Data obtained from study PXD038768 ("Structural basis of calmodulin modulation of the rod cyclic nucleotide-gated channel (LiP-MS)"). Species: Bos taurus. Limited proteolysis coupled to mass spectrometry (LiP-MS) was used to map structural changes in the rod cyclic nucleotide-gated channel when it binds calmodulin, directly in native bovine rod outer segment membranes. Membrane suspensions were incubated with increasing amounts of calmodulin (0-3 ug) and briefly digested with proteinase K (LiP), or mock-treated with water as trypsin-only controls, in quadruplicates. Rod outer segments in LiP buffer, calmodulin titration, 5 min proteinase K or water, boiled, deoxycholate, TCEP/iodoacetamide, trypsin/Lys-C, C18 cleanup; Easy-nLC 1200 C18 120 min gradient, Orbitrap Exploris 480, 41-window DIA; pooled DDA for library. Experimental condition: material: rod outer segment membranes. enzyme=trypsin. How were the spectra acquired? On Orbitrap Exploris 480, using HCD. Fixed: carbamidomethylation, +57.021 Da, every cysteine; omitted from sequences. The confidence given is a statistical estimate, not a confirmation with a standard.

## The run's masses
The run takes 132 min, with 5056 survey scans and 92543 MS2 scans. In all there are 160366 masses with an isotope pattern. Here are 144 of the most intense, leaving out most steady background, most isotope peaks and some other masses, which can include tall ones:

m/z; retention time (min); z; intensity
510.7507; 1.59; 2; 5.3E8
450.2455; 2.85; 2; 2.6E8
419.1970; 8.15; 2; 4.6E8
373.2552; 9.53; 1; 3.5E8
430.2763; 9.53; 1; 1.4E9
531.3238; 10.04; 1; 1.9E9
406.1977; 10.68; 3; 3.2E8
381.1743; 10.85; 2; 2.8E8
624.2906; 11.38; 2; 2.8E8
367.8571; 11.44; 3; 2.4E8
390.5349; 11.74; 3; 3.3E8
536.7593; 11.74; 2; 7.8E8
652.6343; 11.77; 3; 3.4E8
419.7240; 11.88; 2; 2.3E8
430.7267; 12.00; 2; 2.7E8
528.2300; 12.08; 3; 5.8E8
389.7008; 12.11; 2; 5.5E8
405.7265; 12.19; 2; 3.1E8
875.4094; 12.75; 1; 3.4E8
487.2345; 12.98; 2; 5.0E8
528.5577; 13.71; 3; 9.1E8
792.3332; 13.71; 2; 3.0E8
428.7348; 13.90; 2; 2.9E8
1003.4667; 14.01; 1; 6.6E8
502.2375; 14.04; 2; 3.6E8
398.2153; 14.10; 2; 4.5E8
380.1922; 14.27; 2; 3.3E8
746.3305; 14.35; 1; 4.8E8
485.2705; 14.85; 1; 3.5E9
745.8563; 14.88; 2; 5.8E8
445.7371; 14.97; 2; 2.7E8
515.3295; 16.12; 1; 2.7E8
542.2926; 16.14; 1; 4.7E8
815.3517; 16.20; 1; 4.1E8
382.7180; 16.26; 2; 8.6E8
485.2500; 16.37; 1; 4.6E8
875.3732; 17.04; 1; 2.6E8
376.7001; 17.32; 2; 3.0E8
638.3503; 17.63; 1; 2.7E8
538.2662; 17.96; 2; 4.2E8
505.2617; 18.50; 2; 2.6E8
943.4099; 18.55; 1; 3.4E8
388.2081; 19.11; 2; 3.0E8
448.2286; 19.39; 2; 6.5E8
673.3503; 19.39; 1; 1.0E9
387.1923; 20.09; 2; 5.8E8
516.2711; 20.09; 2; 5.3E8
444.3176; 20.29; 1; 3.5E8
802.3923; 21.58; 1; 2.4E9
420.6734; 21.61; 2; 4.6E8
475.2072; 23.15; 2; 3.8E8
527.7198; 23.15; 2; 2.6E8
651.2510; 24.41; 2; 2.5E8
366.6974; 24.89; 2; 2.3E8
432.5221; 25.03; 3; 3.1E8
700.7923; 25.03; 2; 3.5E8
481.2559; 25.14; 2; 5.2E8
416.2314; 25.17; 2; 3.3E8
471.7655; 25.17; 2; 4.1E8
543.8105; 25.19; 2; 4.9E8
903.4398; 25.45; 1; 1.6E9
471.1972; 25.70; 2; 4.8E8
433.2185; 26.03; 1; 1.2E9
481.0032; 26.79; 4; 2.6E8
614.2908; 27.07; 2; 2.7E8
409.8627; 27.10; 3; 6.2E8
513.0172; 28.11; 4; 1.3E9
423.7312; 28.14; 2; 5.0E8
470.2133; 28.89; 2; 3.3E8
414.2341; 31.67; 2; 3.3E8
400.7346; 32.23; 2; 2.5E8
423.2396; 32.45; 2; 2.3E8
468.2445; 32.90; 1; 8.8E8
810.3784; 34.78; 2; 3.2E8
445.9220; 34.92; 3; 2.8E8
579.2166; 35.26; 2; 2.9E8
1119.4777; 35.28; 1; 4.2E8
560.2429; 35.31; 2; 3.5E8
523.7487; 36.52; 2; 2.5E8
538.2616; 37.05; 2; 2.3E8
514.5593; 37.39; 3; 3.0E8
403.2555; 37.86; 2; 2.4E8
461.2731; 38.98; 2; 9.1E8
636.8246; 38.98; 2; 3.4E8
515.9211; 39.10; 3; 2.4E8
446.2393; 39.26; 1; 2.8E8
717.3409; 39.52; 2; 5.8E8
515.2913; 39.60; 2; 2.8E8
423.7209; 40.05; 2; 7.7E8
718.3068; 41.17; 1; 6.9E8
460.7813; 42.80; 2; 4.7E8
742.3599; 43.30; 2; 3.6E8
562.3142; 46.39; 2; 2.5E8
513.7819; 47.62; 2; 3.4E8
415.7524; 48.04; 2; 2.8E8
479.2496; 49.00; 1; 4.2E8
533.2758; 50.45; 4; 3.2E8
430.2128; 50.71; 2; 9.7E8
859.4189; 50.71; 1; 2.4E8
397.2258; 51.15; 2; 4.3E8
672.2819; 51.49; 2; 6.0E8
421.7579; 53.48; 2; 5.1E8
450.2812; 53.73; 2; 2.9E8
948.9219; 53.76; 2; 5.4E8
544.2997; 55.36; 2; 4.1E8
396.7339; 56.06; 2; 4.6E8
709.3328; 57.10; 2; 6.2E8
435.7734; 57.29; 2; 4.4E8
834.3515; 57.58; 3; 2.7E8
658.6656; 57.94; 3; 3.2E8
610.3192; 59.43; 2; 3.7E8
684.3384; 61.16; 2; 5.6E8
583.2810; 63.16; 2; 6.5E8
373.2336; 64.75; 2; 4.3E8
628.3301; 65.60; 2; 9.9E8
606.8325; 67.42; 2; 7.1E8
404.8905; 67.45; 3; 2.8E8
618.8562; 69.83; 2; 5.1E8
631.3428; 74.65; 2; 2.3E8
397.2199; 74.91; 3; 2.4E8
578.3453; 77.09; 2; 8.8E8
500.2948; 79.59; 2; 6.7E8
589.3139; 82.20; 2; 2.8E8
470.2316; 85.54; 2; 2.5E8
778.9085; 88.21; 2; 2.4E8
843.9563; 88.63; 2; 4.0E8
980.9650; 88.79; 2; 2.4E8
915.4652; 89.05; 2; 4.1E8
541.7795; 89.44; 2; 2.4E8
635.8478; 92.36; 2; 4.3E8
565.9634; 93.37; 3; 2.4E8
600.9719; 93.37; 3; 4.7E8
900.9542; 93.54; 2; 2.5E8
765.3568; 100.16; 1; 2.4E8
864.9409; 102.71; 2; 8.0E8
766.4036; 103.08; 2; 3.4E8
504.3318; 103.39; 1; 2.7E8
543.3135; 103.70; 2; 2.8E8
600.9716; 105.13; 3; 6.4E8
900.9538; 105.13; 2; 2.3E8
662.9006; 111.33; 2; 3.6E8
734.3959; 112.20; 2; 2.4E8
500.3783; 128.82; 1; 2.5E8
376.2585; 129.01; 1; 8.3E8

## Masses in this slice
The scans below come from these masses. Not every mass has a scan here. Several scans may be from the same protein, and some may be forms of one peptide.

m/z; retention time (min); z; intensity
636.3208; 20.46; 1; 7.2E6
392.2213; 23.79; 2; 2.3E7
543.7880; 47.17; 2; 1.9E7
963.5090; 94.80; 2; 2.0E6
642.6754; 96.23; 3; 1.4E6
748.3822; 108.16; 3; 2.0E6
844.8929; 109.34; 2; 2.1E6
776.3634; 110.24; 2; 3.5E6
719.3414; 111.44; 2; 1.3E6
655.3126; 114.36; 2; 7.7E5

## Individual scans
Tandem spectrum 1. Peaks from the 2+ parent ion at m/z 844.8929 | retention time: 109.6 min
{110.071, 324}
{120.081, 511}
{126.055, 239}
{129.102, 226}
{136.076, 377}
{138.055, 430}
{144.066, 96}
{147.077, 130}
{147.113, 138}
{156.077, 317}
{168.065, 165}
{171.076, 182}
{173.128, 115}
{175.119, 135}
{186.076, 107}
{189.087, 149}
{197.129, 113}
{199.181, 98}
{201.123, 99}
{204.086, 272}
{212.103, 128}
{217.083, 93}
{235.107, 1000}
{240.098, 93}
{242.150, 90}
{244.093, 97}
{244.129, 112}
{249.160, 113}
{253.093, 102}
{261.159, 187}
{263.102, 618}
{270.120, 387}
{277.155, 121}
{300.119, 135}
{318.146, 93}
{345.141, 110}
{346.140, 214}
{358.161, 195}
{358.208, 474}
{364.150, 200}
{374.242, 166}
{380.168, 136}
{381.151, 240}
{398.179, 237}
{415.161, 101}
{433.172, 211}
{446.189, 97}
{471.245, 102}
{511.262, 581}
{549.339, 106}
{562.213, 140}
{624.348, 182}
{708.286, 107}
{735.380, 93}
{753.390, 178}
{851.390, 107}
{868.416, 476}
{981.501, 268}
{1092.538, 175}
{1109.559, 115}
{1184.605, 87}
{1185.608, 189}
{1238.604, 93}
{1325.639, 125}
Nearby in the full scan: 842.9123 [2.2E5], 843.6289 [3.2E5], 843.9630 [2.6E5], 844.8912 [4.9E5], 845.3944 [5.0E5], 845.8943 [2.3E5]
Peptide matches:
1. DFTSEQIDEILQNH	99%
Protein: Sodium/potassium-transporting ATPase subunit alpha (ATP1A3, A0A3Q1N346)
Peak labels:
235.107	a2
263.102	b2
511.262	y4
120.081	imm F
868.416	y7
270.120	y2
110.071	imm H
156.077	y1
981.501	y8
381.151	y3-NH3
398.179	y3
346.140	b3-H2O
433.172	b4-H2O
364.150	b3
358.161	int. IDE
624.348	y5
171.076	int. TS-H2O
753.390	y6
1092.538	y9-NH3
189.087	int. TS
562.213	b5-H2O
380.168	y3-H2O
1325.639	y11
1109.559	y9
345.141	int. SEQ
708.286	b6
851.390	y7-NH3
471.245	int. IDEI
253.093	y2-NH3
446.189	int. TSEQ
217.083	int. SE
735.380	y6-H2O
1238.604	y10
242.150	int. QI

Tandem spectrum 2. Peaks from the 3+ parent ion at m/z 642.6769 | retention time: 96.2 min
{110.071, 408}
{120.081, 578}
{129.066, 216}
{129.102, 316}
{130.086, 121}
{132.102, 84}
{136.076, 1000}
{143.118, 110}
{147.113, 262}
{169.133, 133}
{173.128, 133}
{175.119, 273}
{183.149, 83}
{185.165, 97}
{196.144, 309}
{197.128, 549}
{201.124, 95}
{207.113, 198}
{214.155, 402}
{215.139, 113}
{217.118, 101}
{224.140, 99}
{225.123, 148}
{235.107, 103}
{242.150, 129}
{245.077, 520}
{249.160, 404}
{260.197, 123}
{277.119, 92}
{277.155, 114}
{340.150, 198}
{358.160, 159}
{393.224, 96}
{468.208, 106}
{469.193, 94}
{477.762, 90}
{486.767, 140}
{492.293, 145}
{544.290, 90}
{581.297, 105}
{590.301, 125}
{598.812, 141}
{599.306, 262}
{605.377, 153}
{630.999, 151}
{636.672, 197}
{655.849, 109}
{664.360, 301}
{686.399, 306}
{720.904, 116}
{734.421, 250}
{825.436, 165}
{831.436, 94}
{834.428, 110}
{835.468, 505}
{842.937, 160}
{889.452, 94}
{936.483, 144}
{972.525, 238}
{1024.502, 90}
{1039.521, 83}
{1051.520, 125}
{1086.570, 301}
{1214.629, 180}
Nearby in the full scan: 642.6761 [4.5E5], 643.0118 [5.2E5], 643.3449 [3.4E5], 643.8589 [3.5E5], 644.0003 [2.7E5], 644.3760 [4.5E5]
Peptide matches:
1. QIDEILQNHTEIVFAR	50%
2. QLDEILQNHTEIVFAR	50%
Protein: Sodium/potassium-transporting ATPase subunit alpha (ATP1A3, A0A3Q1N346)
Peak labels (best match):
120.081	imm F
245.077	int. DE
835.468	y7
110.071	imm H
214.155	a2
664.360	y11(2+)
1086.570	y9
175.119	y1
599.306	b5
734.421	y6
972.525	y8
340.150	b3-NH3
636.672	prec-H2O(3+)
1214.629	y10
842.937	y14(2+)
358.160	int. IDE
605.377	y5
225.123	b2-NH3
492.293	y4
936.483	b8-H2O
598.812	y10-H2O(2+)
486.767	y8(2+)
242.150	b2
720.904	y12(2+)
834.428	y14-NH3(2+)
655.849	y11-NH3(2+)
468.208	b4-H2O
581.297	b5-H2O
224.140	b2-H2O
393.224	y3
469.193	b4-NH3
477.762	y8-H2O(2+)

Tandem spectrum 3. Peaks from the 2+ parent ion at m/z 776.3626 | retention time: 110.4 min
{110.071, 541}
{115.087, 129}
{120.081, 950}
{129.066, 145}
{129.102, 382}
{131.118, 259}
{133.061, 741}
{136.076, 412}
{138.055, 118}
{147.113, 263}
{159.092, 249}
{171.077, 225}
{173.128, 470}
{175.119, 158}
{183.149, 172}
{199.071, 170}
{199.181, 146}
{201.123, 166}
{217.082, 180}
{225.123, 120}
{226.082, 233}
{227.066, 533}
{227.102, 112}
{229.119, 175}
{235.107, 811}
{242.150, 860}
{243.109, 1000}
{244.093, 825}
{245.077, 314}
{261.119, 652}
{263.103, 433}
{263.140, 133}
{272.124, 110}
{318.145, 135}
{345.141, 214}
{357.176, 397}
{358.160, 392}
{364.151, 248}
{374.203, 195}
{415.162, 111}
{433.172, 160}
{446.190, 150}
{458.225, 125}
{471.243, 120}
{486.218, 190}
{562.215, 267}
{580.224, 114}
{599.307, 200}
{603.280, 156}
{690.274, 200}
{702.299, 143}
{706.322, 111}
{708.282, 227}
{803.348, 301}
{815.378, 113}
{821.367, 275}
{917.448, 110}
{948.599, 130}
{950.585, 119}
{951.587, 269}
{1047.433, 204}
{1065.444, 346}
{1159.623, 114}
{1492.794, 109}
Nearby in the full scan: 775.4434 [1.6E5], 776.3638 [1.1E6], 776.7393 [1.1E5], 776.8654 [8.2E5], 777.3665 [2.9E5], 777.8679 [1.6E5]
Against scan 1, this peptide measures about 137.06 Da lighter. The peaks in common include scan 1's b2, b3 and b6. Shifted by that mass: that scan's y2 to 133.061 (y1 here), y3 to 261.119 (y2 here), y4 to 374.203 (y3 here).
Peptide matches:
1. DFTSEQIDEILQN	99%
Protein: Sodium/potassium-transporting ATPase subunit alpha (ATP1A3, A0A3Q1N346)
Peak labels:
243.109	y2-H2O
120.081	imm F
242.150	int. QI
244.093	y2-NH3
235.107	a2
133.061	y1
261.119	y2
227.066	int. DE-H2O
263.103	b2
357.176	y3-NH3
358.160	int. IDE
1065.444	b9
245.077	int. DE
821.367	b7
562.215	b5-H2O
364.151	b3
708.282	b6
345.141	int. SEQ
1047.433	b9-H2O
690.274	b6-H2O
599.307	y5-NH3
374.203	y3
486.218	int. EQID
217.082	int. SE
229.119	int. ID
199.071	int. SE-H2O
201.123	int. ID-CO
433.172	b4-H2O
446.190	int. TSEQ
458.225	int. SEQI
471.243	int. IDEI
580.224	b5

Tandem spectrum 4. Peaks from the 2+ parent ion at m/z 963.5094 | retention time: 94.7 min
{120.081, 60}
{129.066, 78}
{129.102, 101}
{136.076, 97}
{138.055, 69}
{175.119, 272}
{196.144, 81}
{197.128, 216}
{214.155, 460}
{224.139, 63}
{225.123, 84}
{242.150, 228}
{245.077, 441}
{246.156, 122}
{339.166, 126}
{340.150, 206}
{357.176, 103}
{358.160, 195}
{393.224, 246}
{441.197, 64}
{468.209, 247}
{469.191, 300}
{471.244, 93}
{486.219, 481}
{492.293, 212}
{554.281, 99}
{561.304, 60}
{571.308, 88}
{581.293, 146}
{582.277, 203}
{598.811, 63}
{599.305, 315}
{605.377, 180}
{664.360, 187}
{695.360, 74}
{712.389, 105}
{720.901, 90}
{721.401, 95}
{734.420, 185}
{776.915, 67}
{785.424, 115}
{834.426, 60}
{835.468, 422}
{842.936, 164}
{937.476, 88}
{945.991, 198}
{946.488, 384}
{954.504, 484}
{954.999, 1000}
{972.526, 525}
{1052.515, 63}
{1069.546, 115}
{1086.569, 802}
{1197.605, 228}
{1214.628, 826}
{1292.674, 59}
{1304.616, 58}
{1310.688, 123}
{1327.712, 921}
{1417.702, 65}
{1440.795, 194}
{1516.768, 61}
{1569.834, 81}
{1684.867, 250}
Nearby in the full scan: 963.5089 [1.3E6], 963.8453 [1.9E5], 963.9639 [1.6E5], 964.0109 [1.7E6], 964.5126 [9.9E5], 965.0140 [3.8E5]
Peptide matches:
1. QIDEILQNHTEIVFAR	50%
2. QLDEILQNHTEIVFAR	50%
Protein: Sodium/potassium-transporting ATPase subunit alpha (ATP1A3, A0A3Q1N346)
Peak labels (best match):
954.999	prec-NH3(2+)
1327.712	y11
1214.628	y10
1086.569	y9
972.526	y8
486.219	b4
214.155	a2
245.077	int. DE
835.468	y7
599.305	b5
469.191	b4-NH3
175.119	y1
1684.867	y14
468.209	b4-H2O
393.224	y3
242.150	b2
1197.605	y10-NH3
492.293	y4
340.150	b3-NH3
582.277	b5-NH3
358.160	int. IDE
1440.795	y12
664.360	y11(2+)
734.420	y6
605.377	y5
842.936	y14(2+)
581.293	b5-H2O
339.166	b3-H2O
1310.688	y11-NH3
246.156	y2
785.424	y13(2+)
1069.546	y9-NH3
712.389	b6
357.176	b3
721.401	y12(2+) 13C
471.244	int. IDEI
720.901	y12(2+)
571.308	a5
225.123	b2-NH3
1569.834	y13
695.360	b6-NH3
776.915	y13-NH3(2+)
1417.702	b12-NH3
224.139	b2-H2O
598.811	y10-H2O(2+)
1516.768	b13-NH3
834.426	y14-NH3(2+)
120.081	imm F
1304.616	b11-NH3

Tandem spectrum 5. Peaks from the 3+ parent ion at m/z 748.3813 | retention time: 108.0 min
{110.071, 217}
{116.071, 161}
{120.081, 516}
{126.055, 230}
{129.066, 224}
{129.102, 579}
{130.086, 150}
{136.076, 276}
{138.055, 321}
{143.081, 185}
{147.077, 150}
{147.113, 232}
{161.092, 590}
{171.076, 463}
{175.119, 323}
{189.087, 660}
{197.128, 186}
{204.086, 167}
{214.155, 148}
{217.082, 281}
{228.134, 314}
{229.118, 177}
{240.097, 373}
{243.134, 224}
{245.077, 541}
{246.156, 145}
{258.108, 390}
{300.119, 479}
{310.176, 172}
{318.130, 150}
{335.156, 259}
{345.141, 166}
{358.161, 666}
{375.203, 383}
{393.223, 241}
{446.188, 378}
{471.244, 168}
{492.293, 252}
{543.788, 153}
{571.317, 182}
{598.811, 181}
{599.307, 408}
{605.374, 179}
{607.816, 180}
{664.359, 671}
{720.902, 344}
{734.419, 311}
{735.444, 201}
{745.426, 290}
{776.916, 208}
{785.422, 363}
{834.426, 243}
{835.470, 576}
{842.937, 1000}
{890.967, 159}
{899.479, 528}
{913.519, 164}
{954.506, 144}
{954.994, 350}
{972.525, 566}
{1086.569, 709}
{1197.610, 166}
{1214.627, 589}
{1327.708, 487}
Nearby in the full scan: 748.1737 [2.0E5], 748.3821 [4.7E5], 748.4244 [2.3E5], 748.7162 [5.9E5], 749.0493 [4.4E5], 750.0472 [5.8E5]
Peptide matches:
1. TSEQIDEILQNHTEIVFAR	99%
Protein: Sodium/potassium-transporting ATPase subunit alpha (ATP1A3, A0A3Q1N346)
Peak labels:
842.937	y14(2+)
1086.569	y9
664.359	y11(2+)
358.161	int. IDE
189.087	b2
161.092	a2
1214.627	y10
835.470	y7
972.525	y8
245.077	int. DE
899.479	y15(2+)
120.081	imm F
1327.708	y11
300.119	b3-H2O
171.076	b2-H2O
599.307	y10-NH3(2+)
258.108	int. EQ
446.188	b4
240.097	int. EQ-H2O
785.422	y13(2+)
954.994	y16-NH3(2+)
720.902	y12(2+)
175.119	y1
734.419	y6
217.082	int. SE
492.293	y4
834.426	y14-NH3(2+)
393.223	y3
243.134	int. EI
110.071	imm H
776.916	y13-NH3(2+)
598.811	y10-H2O(2+)
607.816	y10(2+)
605.374	y5
229.118	int. ID
471.244	int. IDEI
1197.610	y10-NH3
345.141	int. SEQ
890.967	y15-NH3(2+)
543.788	y9(2+)
318.130	b3
246.156	y2
954.506	y8-H2O

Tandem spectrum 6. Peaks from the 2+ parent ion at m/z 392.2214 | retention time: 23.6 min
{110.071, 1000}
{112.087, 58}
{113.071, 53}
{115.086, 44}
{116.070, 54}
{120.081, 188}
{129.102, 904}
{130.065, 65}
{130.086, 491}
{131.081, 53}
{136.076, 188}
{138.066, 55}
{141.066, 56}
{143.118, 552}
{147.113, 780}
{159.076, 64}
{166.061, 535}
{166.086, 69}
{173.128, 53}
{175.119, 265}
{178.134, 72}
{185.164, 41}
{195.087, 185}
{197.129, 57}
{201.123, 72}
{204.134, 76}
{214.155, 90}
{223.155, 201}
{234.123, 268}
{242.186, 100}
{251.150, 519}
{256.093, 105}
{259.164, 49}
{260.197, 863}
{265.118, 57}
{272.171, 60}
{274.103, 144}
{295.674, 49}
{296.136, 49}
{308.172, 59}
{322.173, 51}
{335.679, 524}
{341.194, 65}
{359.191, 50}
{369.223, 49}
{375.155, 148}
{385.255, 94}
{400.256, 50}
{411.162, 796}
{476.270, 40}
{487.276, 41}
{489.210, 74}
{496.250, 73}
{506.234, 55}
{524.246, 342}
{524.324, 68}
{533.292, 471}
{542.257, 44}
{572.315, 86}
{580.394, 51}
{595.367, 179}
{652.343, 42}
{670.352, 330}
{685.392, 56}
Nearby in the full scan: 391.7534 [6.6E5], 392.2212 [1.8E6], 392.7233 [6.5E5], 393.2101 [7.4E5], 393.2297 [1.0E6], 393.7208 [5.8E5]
Peptide matches:
1. IHGTDLK	98%
Protein: Sodium/potassium-transporting ATPase subunit alpha (ATP1A3, A0A3Q1N346)
Peak labels:
110.071	imm H
129.102	y1-H2O
260.197	y2
411.162	int. HGTD
147.113	y1
335.679	y6(2+)
251.150	b2
130.086	y1-NH3
533.292	y5
524.246	b5
670.352	y6
223.155	a2
195.087	int. HG
274.103	int. GTD
256.093	int. GTD-H2O
242.186	y2-H2O
496.250	a5
159.076	int. GT
308.172	b3
141.066	int. GT-H2O
506.234	b5-H2O
131.081	int. GT-CO
296.136	int. HGT
652.343	y6-H2O
476.270	y4

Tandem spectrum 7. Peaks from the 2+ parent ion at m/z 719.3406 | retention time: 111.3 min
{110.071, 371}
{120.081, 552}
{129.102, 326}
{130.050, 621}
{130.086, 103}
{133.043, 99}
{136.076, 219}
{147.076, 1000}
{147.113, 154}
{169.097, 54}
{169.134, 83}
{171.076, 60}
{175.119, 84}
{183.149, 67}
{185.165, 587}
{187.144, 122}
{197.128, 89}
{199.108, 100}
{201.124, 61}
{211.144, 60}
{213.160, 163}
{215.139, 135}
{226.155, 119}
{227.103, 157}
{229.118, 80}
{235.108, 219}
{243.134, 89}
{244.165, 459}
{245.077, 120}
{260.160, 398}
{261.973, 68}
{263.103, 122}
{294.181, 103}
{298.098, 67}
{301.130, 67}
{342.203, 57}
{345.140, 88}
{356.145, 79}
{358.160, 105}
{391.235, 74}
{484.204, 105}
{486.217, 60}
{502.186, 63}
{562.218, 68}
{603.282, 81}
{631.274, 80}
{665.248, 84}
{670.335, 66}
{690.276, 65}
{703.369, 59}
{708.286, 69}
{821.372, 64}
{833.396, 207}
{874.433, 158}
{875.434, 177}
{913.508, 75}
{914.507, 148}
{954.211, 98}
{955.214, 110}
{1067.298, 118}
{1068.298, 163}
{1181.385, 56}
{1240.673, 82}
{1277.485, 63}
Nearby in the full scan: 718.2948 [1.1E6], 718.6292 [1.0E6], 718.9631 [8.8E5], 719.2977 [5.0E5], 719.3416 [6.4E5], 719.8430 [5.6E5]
Relative to scan 3, this peptide measures about 114.04 Da lighter. Recurring here: scan 3's b2, b6 and b7. Moved by the same mass: that scan's y2 to 147.076 (y1 here), y3 to 260.160 (y2 here).
Peptide matches:
1. DFTSEQIDEILQ	85%
Protein: Sodium/potassium-transporting ATPase subunit alpha (ATP1A3, A0A3Q1N346)
Peak labels:
147.076	y1
130.050	y1-NH3
120.081	imm F
260.160	y2
235.108	a2
263.103	b2
358.160	int. IDE
243.134	y2-NH3
345.140	int. SEQ
708.286	b6
562.218	b5-H2O
690.276	b6-H2O
821.372	b7
486.217	int. EQID

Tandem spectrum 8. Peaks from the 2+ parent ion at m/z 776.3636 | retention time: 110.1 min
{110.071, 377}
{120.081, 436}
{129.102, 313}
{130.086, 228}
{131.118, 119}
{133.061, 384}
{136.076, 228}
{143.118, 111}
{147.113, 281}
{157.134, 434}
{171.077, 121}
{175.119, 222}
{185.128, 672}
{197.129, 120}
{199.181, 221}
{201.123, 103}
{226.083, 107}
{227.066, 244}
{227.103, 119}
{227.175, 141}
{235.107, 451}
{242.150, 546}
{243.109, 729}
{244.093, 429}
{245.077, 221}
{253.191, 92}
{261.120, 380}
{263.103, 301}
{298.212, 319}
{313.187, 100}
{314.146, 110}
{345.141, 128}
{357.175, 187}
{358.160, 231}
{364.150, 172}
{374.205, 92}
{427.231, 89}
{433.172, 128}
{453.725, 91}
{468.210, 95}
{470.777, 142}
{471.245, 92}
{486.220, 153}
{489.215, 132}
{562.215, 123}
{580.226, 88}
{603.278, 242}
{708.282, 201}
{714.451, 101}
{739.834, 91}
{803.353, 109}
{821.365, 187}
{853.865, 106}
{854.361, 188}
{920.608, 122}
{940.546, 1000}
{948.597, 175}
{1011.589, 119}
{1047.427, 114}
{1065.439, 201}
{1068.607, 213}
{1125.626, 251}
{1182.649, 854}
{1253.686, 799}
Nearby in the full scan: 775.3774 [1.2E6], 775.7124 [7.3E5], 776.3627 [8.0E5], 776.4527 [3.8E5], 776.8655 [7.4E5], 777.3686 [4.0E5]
Same precursor as scan 3 and at about the same time. The peaks in common include scan 3's b3, b5, b6, b7, b9, y1, y2 and y3.
Peptide matches:
1. DFTSEQIDEILQN	99%
Protein: Sodium/potassium-transporting ATPase subunit alpha (ATP1A3, A0A3Q1N346)
Peak labels:
243.109	y2-H2O
235.107	a2
120.081	imm F
244.093	y2-NH3
133.061	y1
261.120	y2
263.103	b2
358.160	int. IDE
1065.439	b9
708.282	b6
357.175	y3-NH3
821.365	b7
364.150	b3
486.220	int. EQID
345.141	int. SEQ
433.172	b4-H2O
562.215	b5-H2O
1047.427	b9-H2O
803.353	b7-H2O
374.205	y3
471.245	int. IDEI
580.226	b5

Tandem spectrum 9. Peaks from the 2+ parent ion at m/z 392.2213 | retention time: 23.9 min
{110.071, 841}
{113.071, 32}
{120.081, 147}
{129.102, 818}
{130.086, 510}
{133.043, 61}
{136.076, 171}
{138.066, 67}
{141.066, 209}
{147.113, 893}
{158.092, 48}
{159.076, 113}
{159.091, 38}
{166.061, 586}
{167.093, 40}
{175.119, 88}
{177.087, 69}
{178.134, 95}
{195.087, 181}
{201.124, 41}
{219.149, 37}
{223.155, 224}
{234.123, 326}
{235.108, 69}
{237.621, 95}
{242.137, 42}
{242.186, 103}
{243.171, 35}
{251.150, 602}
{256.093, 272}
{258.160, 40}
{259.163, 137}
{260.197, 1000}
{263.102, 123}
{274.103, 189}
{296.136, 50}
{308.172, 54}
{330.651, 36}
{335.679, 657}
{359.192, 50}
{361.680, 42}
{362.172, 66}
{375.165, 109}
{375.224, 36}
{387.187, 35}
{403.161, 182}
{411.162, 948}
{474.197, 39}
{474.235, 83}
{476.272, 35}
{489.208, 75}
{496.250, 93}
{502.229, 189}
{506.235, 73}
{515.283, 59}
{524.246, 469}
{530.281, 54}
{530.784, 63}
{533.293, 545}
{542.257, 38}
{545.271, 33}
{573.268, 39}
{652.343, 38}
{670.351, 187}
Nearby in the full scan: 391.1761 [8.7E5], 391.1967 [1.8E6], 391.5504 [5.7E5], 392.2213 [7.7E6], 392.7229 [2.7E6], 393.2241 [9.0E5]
The same precursor as scan 6 and at about the same time. The peaks in common include that scan's b3, b5, y1, y2, y4, y5, y6 and y6(2+).
Peptide matches:
1. IHGTDLK	99%
Protein: Sodium/potassium-transporting ATPase subunit alpha (ATP1A3, A0A3Q1N346)
Peak labels:
260.197	y2
411.162	int. HGTD
147.113	y1
110.071	imm H
129.102	y1-H2O
335.679	y6(2+)
251.150	b2
533.293	y5
130.086	y1-NH3
524.246	b5
256.093	int. GTD-H2O
223.155	a2
141.066	int. GT-H2O
274.103	int. GTD
670.351	y6
195.087	int. HG
159.076	int. GT
242.186	y2-H2O
496.250	a5
506.235	b5-H2O
515.283	y5-H2O
308.172	b3
296.136	int. HGT
167.093	int. HG-CO
652.343	y6-H2O
375.224	y3
476.272	y4
243.171	y2-NH3
387.187	int. GTDL

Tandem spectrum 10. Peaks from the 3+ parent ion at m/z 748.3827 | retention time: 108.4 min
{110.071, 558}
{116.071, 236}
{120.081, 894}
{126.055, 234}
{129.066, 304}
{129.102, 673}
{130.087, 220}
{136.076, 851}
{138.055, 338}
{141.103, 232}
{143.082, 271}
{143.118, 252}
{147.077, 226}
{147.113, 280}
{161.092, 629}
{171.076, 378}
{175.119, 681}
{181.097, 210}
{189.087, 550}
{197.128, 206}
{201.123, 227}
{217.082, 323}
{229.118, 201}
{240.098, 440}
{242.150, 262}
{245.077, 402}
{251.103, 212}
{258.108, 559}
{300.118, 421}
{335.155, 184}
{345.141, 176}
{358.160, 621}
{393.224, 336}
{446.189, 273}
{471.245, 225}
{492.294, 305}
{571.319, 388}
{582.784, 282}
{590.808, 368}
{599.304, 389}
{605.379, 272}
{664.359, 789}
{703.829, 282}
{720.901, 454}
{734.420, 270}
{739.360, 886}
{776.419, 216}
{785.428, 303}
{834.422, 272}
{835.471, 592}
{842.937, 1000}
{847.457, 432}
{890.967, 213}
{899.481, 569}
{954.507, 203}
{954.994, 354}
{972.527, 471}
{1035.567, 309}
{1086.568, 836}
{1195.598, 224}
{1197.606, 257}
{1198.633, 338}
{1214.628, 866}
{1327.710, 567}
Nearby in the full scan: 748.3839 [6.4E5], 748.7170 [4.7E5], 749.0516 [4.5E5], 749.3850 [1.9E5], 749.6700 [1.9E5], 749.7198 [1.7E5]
The same precursor as scan 5 and at about the same time. Shared peaks include that scan's y9, y10, y11, y11(2+), y12(2+), y13(2+), y14(2+) and y15(2+).
Peptide matches:
1. TSEQIDEILQNHTEIVFAR	99%
Protein: Sodium/potassium-transporting ATPase subunit alpha (ATP1A3, A0A3Q1N346)
Peak labels:
842.937	y14(2+)
120.081	imm F
1214.628	y10
1086.568	y9
664.359	y11(2+)
175.119	y1
161.092	a2
358.160	int. IDE
835.471	y7
899.481	y15(2+)
1327.710	y11
258.108	int. EQ
110.071	imm H
189.087	b2
972.527	y8
720.901	y12(2+)
240.098	int. EQ-H2O
300.118	b3-H2O
245.077	int. DE
599.304	y10-NH3(2+)
171.076	b2-H2O
954.994	y16-NH3(2+)
393.224	y3
217.082	int. SE
492.294	y4
785.428	y13(2+)
446.189	b4
834.422	y14-NH3(2+)
605.379	y5
734.420	y6
242.150	int. QI
1197.606	y10-NH3
201.123	int. ID-CO
471.245	int. IDEI
776.419	y13-H2O(2+)
890.967	y15-NH3(2+)
954.507	y8-H2O
229.118	int. ID
345.141	int. SEQ

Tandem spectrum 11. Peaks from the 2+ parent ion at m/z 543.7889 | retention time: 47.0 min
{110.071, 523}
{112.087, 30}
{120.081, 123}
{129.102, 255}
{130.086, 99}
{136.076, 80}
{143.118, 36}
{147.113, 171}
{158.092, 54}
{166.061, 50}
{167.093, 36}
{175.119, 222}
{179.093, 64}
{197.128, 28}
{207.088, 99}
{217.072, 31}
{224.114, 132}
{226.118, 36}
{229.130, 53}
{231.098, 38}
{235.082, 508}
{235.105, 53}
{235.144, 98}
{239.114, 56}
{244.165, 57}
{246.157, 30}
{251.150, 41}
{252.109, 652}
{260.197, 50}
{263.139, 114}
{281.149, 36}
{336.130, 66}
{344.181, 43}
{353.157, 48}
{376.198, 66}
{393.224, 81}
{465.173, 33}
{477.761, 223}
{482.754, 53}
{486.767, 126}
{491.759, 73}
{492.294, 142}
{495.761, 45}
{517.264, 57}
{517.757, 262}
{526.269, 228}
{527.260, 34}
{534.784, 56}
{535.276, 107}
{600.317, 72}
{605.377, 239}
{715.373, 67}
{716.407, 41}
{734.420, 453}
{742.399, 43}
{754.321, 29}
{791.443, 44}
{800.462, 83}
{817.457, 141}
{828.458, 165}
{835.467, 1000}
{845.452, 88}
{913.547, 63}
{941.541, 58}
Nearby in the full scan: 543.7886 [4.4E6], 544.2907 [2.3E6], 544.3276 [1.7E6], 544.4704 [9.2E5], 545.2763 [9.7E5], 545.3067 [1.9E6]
Compared with scan 5, this peptide measures about 1156.56 Da lighter. Recurring here: scan 5's y1, y2, y3, y4, y5, y6 and y7.
Peptide matches:
1. NHTEIVFAR	99%
Protein: Sodium/potassium-transporting ATPase subunit alpha (ATP1A3, A0A3Q1N346)
Peak labels:
835.467	y7
252.109	b2
110.071	imm H
235.082	b2-NH3
734.420	y6
605.377	y5
477.761	y8-H2O(2+)
175.119	y1
492.294	y4
817.457	y7-H2O
224.114	a2
486.767	y8(2+)
120.081	imm F
535.276	prec-NH3(2+)
393.224	y3
376.198	y3-NH3
336.130	b3-NH3
534.784	prec-H2O(2+)
239.114	int. HT
158.092	y1-NH3
229.130	y2-NH3
353.157	b3
344.181	int. TEI
716.407	y6-H2O
231.098	int. TE
465.173	b4-NH3
246.157	y2
112.087	imm R-NH3

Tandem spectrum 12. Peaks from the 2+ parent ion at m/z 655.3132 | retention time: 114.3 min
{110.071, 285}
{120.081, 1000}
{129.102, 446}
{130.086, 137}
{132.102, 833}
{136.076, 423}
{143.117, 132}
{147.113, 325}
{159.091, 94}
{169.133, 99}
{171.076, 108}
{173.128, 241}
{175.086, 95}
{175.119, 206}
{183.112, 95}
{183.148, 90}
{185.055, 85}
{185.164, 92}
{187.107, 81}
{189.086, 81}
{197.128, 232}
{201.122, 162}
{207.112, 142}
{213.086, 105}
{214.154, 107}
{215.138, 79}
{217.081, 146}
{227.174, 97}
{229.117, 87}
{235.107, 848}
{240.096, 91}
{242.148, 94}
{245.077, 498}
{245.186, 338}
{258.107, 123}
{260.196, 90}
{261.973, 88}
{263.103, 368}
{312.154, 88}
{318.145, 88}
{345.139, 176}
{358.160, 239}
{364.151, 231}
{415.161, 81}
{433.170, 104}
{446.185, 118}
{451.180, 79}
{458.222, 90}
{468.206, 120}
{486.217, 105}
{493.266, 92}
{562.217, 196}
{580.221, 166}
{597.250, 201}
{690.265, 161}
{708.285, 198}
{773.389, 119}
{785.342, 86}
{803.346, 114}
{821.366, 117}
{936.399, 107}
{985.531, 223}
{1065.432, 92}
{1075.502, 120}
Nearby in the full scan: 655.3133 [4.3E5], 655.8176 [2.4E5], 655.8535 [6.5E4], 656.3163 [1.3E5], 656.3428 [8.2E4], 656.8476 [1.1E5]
Compared with scan 7, this peptide measures about 128.05 Da lighter. The peaks in common include scan 7's b2, b6 and b7. Moved by the same mass: that scan's y2 to 132.102 (y1 here).
Peptide matches:
1. DFTSEQIDEIL	99%
Protein: Sodium/potassium-transporting ATPase subunit alpha (ATP1A3, A0A3Q1N346)
Peak labels:
120.081	imm F
235.107	a2
132.102	y1
245.077	int. DE
263.103	b2
245.186	y2
358.160	int. IDE
364.151	b3
708.285	b6
562.217	b5-H2O
345.139	int. SEQ
580.221	b5
201.122	int. ID-CO
690.265	b6-H2O
217.081	int. SE
258.107	int. EQ
446.185	int. TSEQ
821.366	b7
803.346	b7-H2O
171.076	int. TS-H2O
214.154	int. QI-CO
936.399	b8
486.217	int. EQID
433.170	b4-H2O
227.174	y2-H2O
242.148	int. QI
1065.432	b9
240.096	int. EQ-H2O
458.222	int. SEQI
229.117	int. ID
189.086	int. TS
451.180	b4

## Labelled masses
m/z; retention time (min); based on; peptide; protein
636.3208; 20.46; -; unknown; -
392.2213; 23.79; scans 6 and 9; IHGTDLK; ATP1A3
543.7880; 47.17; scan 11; NHTEIVFAR; ATP1A3
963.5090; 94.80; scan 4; QIDEILQNHTEIVFAR (I or L uncertain); ATP1A3
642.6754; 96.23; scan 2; QIDEILQNHTEIVFAR (I or L uncertain); ATP1A3
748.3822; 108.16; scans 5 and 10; TSEQIDEILQNHTEIVFAR; ATP1A3
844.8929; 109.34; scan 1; DFTSEQIDEILQNH; ATP1A3
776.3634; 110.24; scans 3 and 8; DFTSEQIDEILQN; ATP1A3
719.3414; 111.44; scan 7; DFTSEQIDEILQ; ATP1A3
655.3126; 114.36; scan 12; DFTSEQIDEIL; ATP1A3

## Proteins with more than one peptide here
- Scans 1, 2, 3, 4, 5, 6, 7, 8, 9, 10, 11 and 12: 8 peptides of Sodium/potassium-transporting ATPase subunit alpha (ATP1A3, A0A3Q1N346). These scans cover residues 656-683 of its 1014 residues.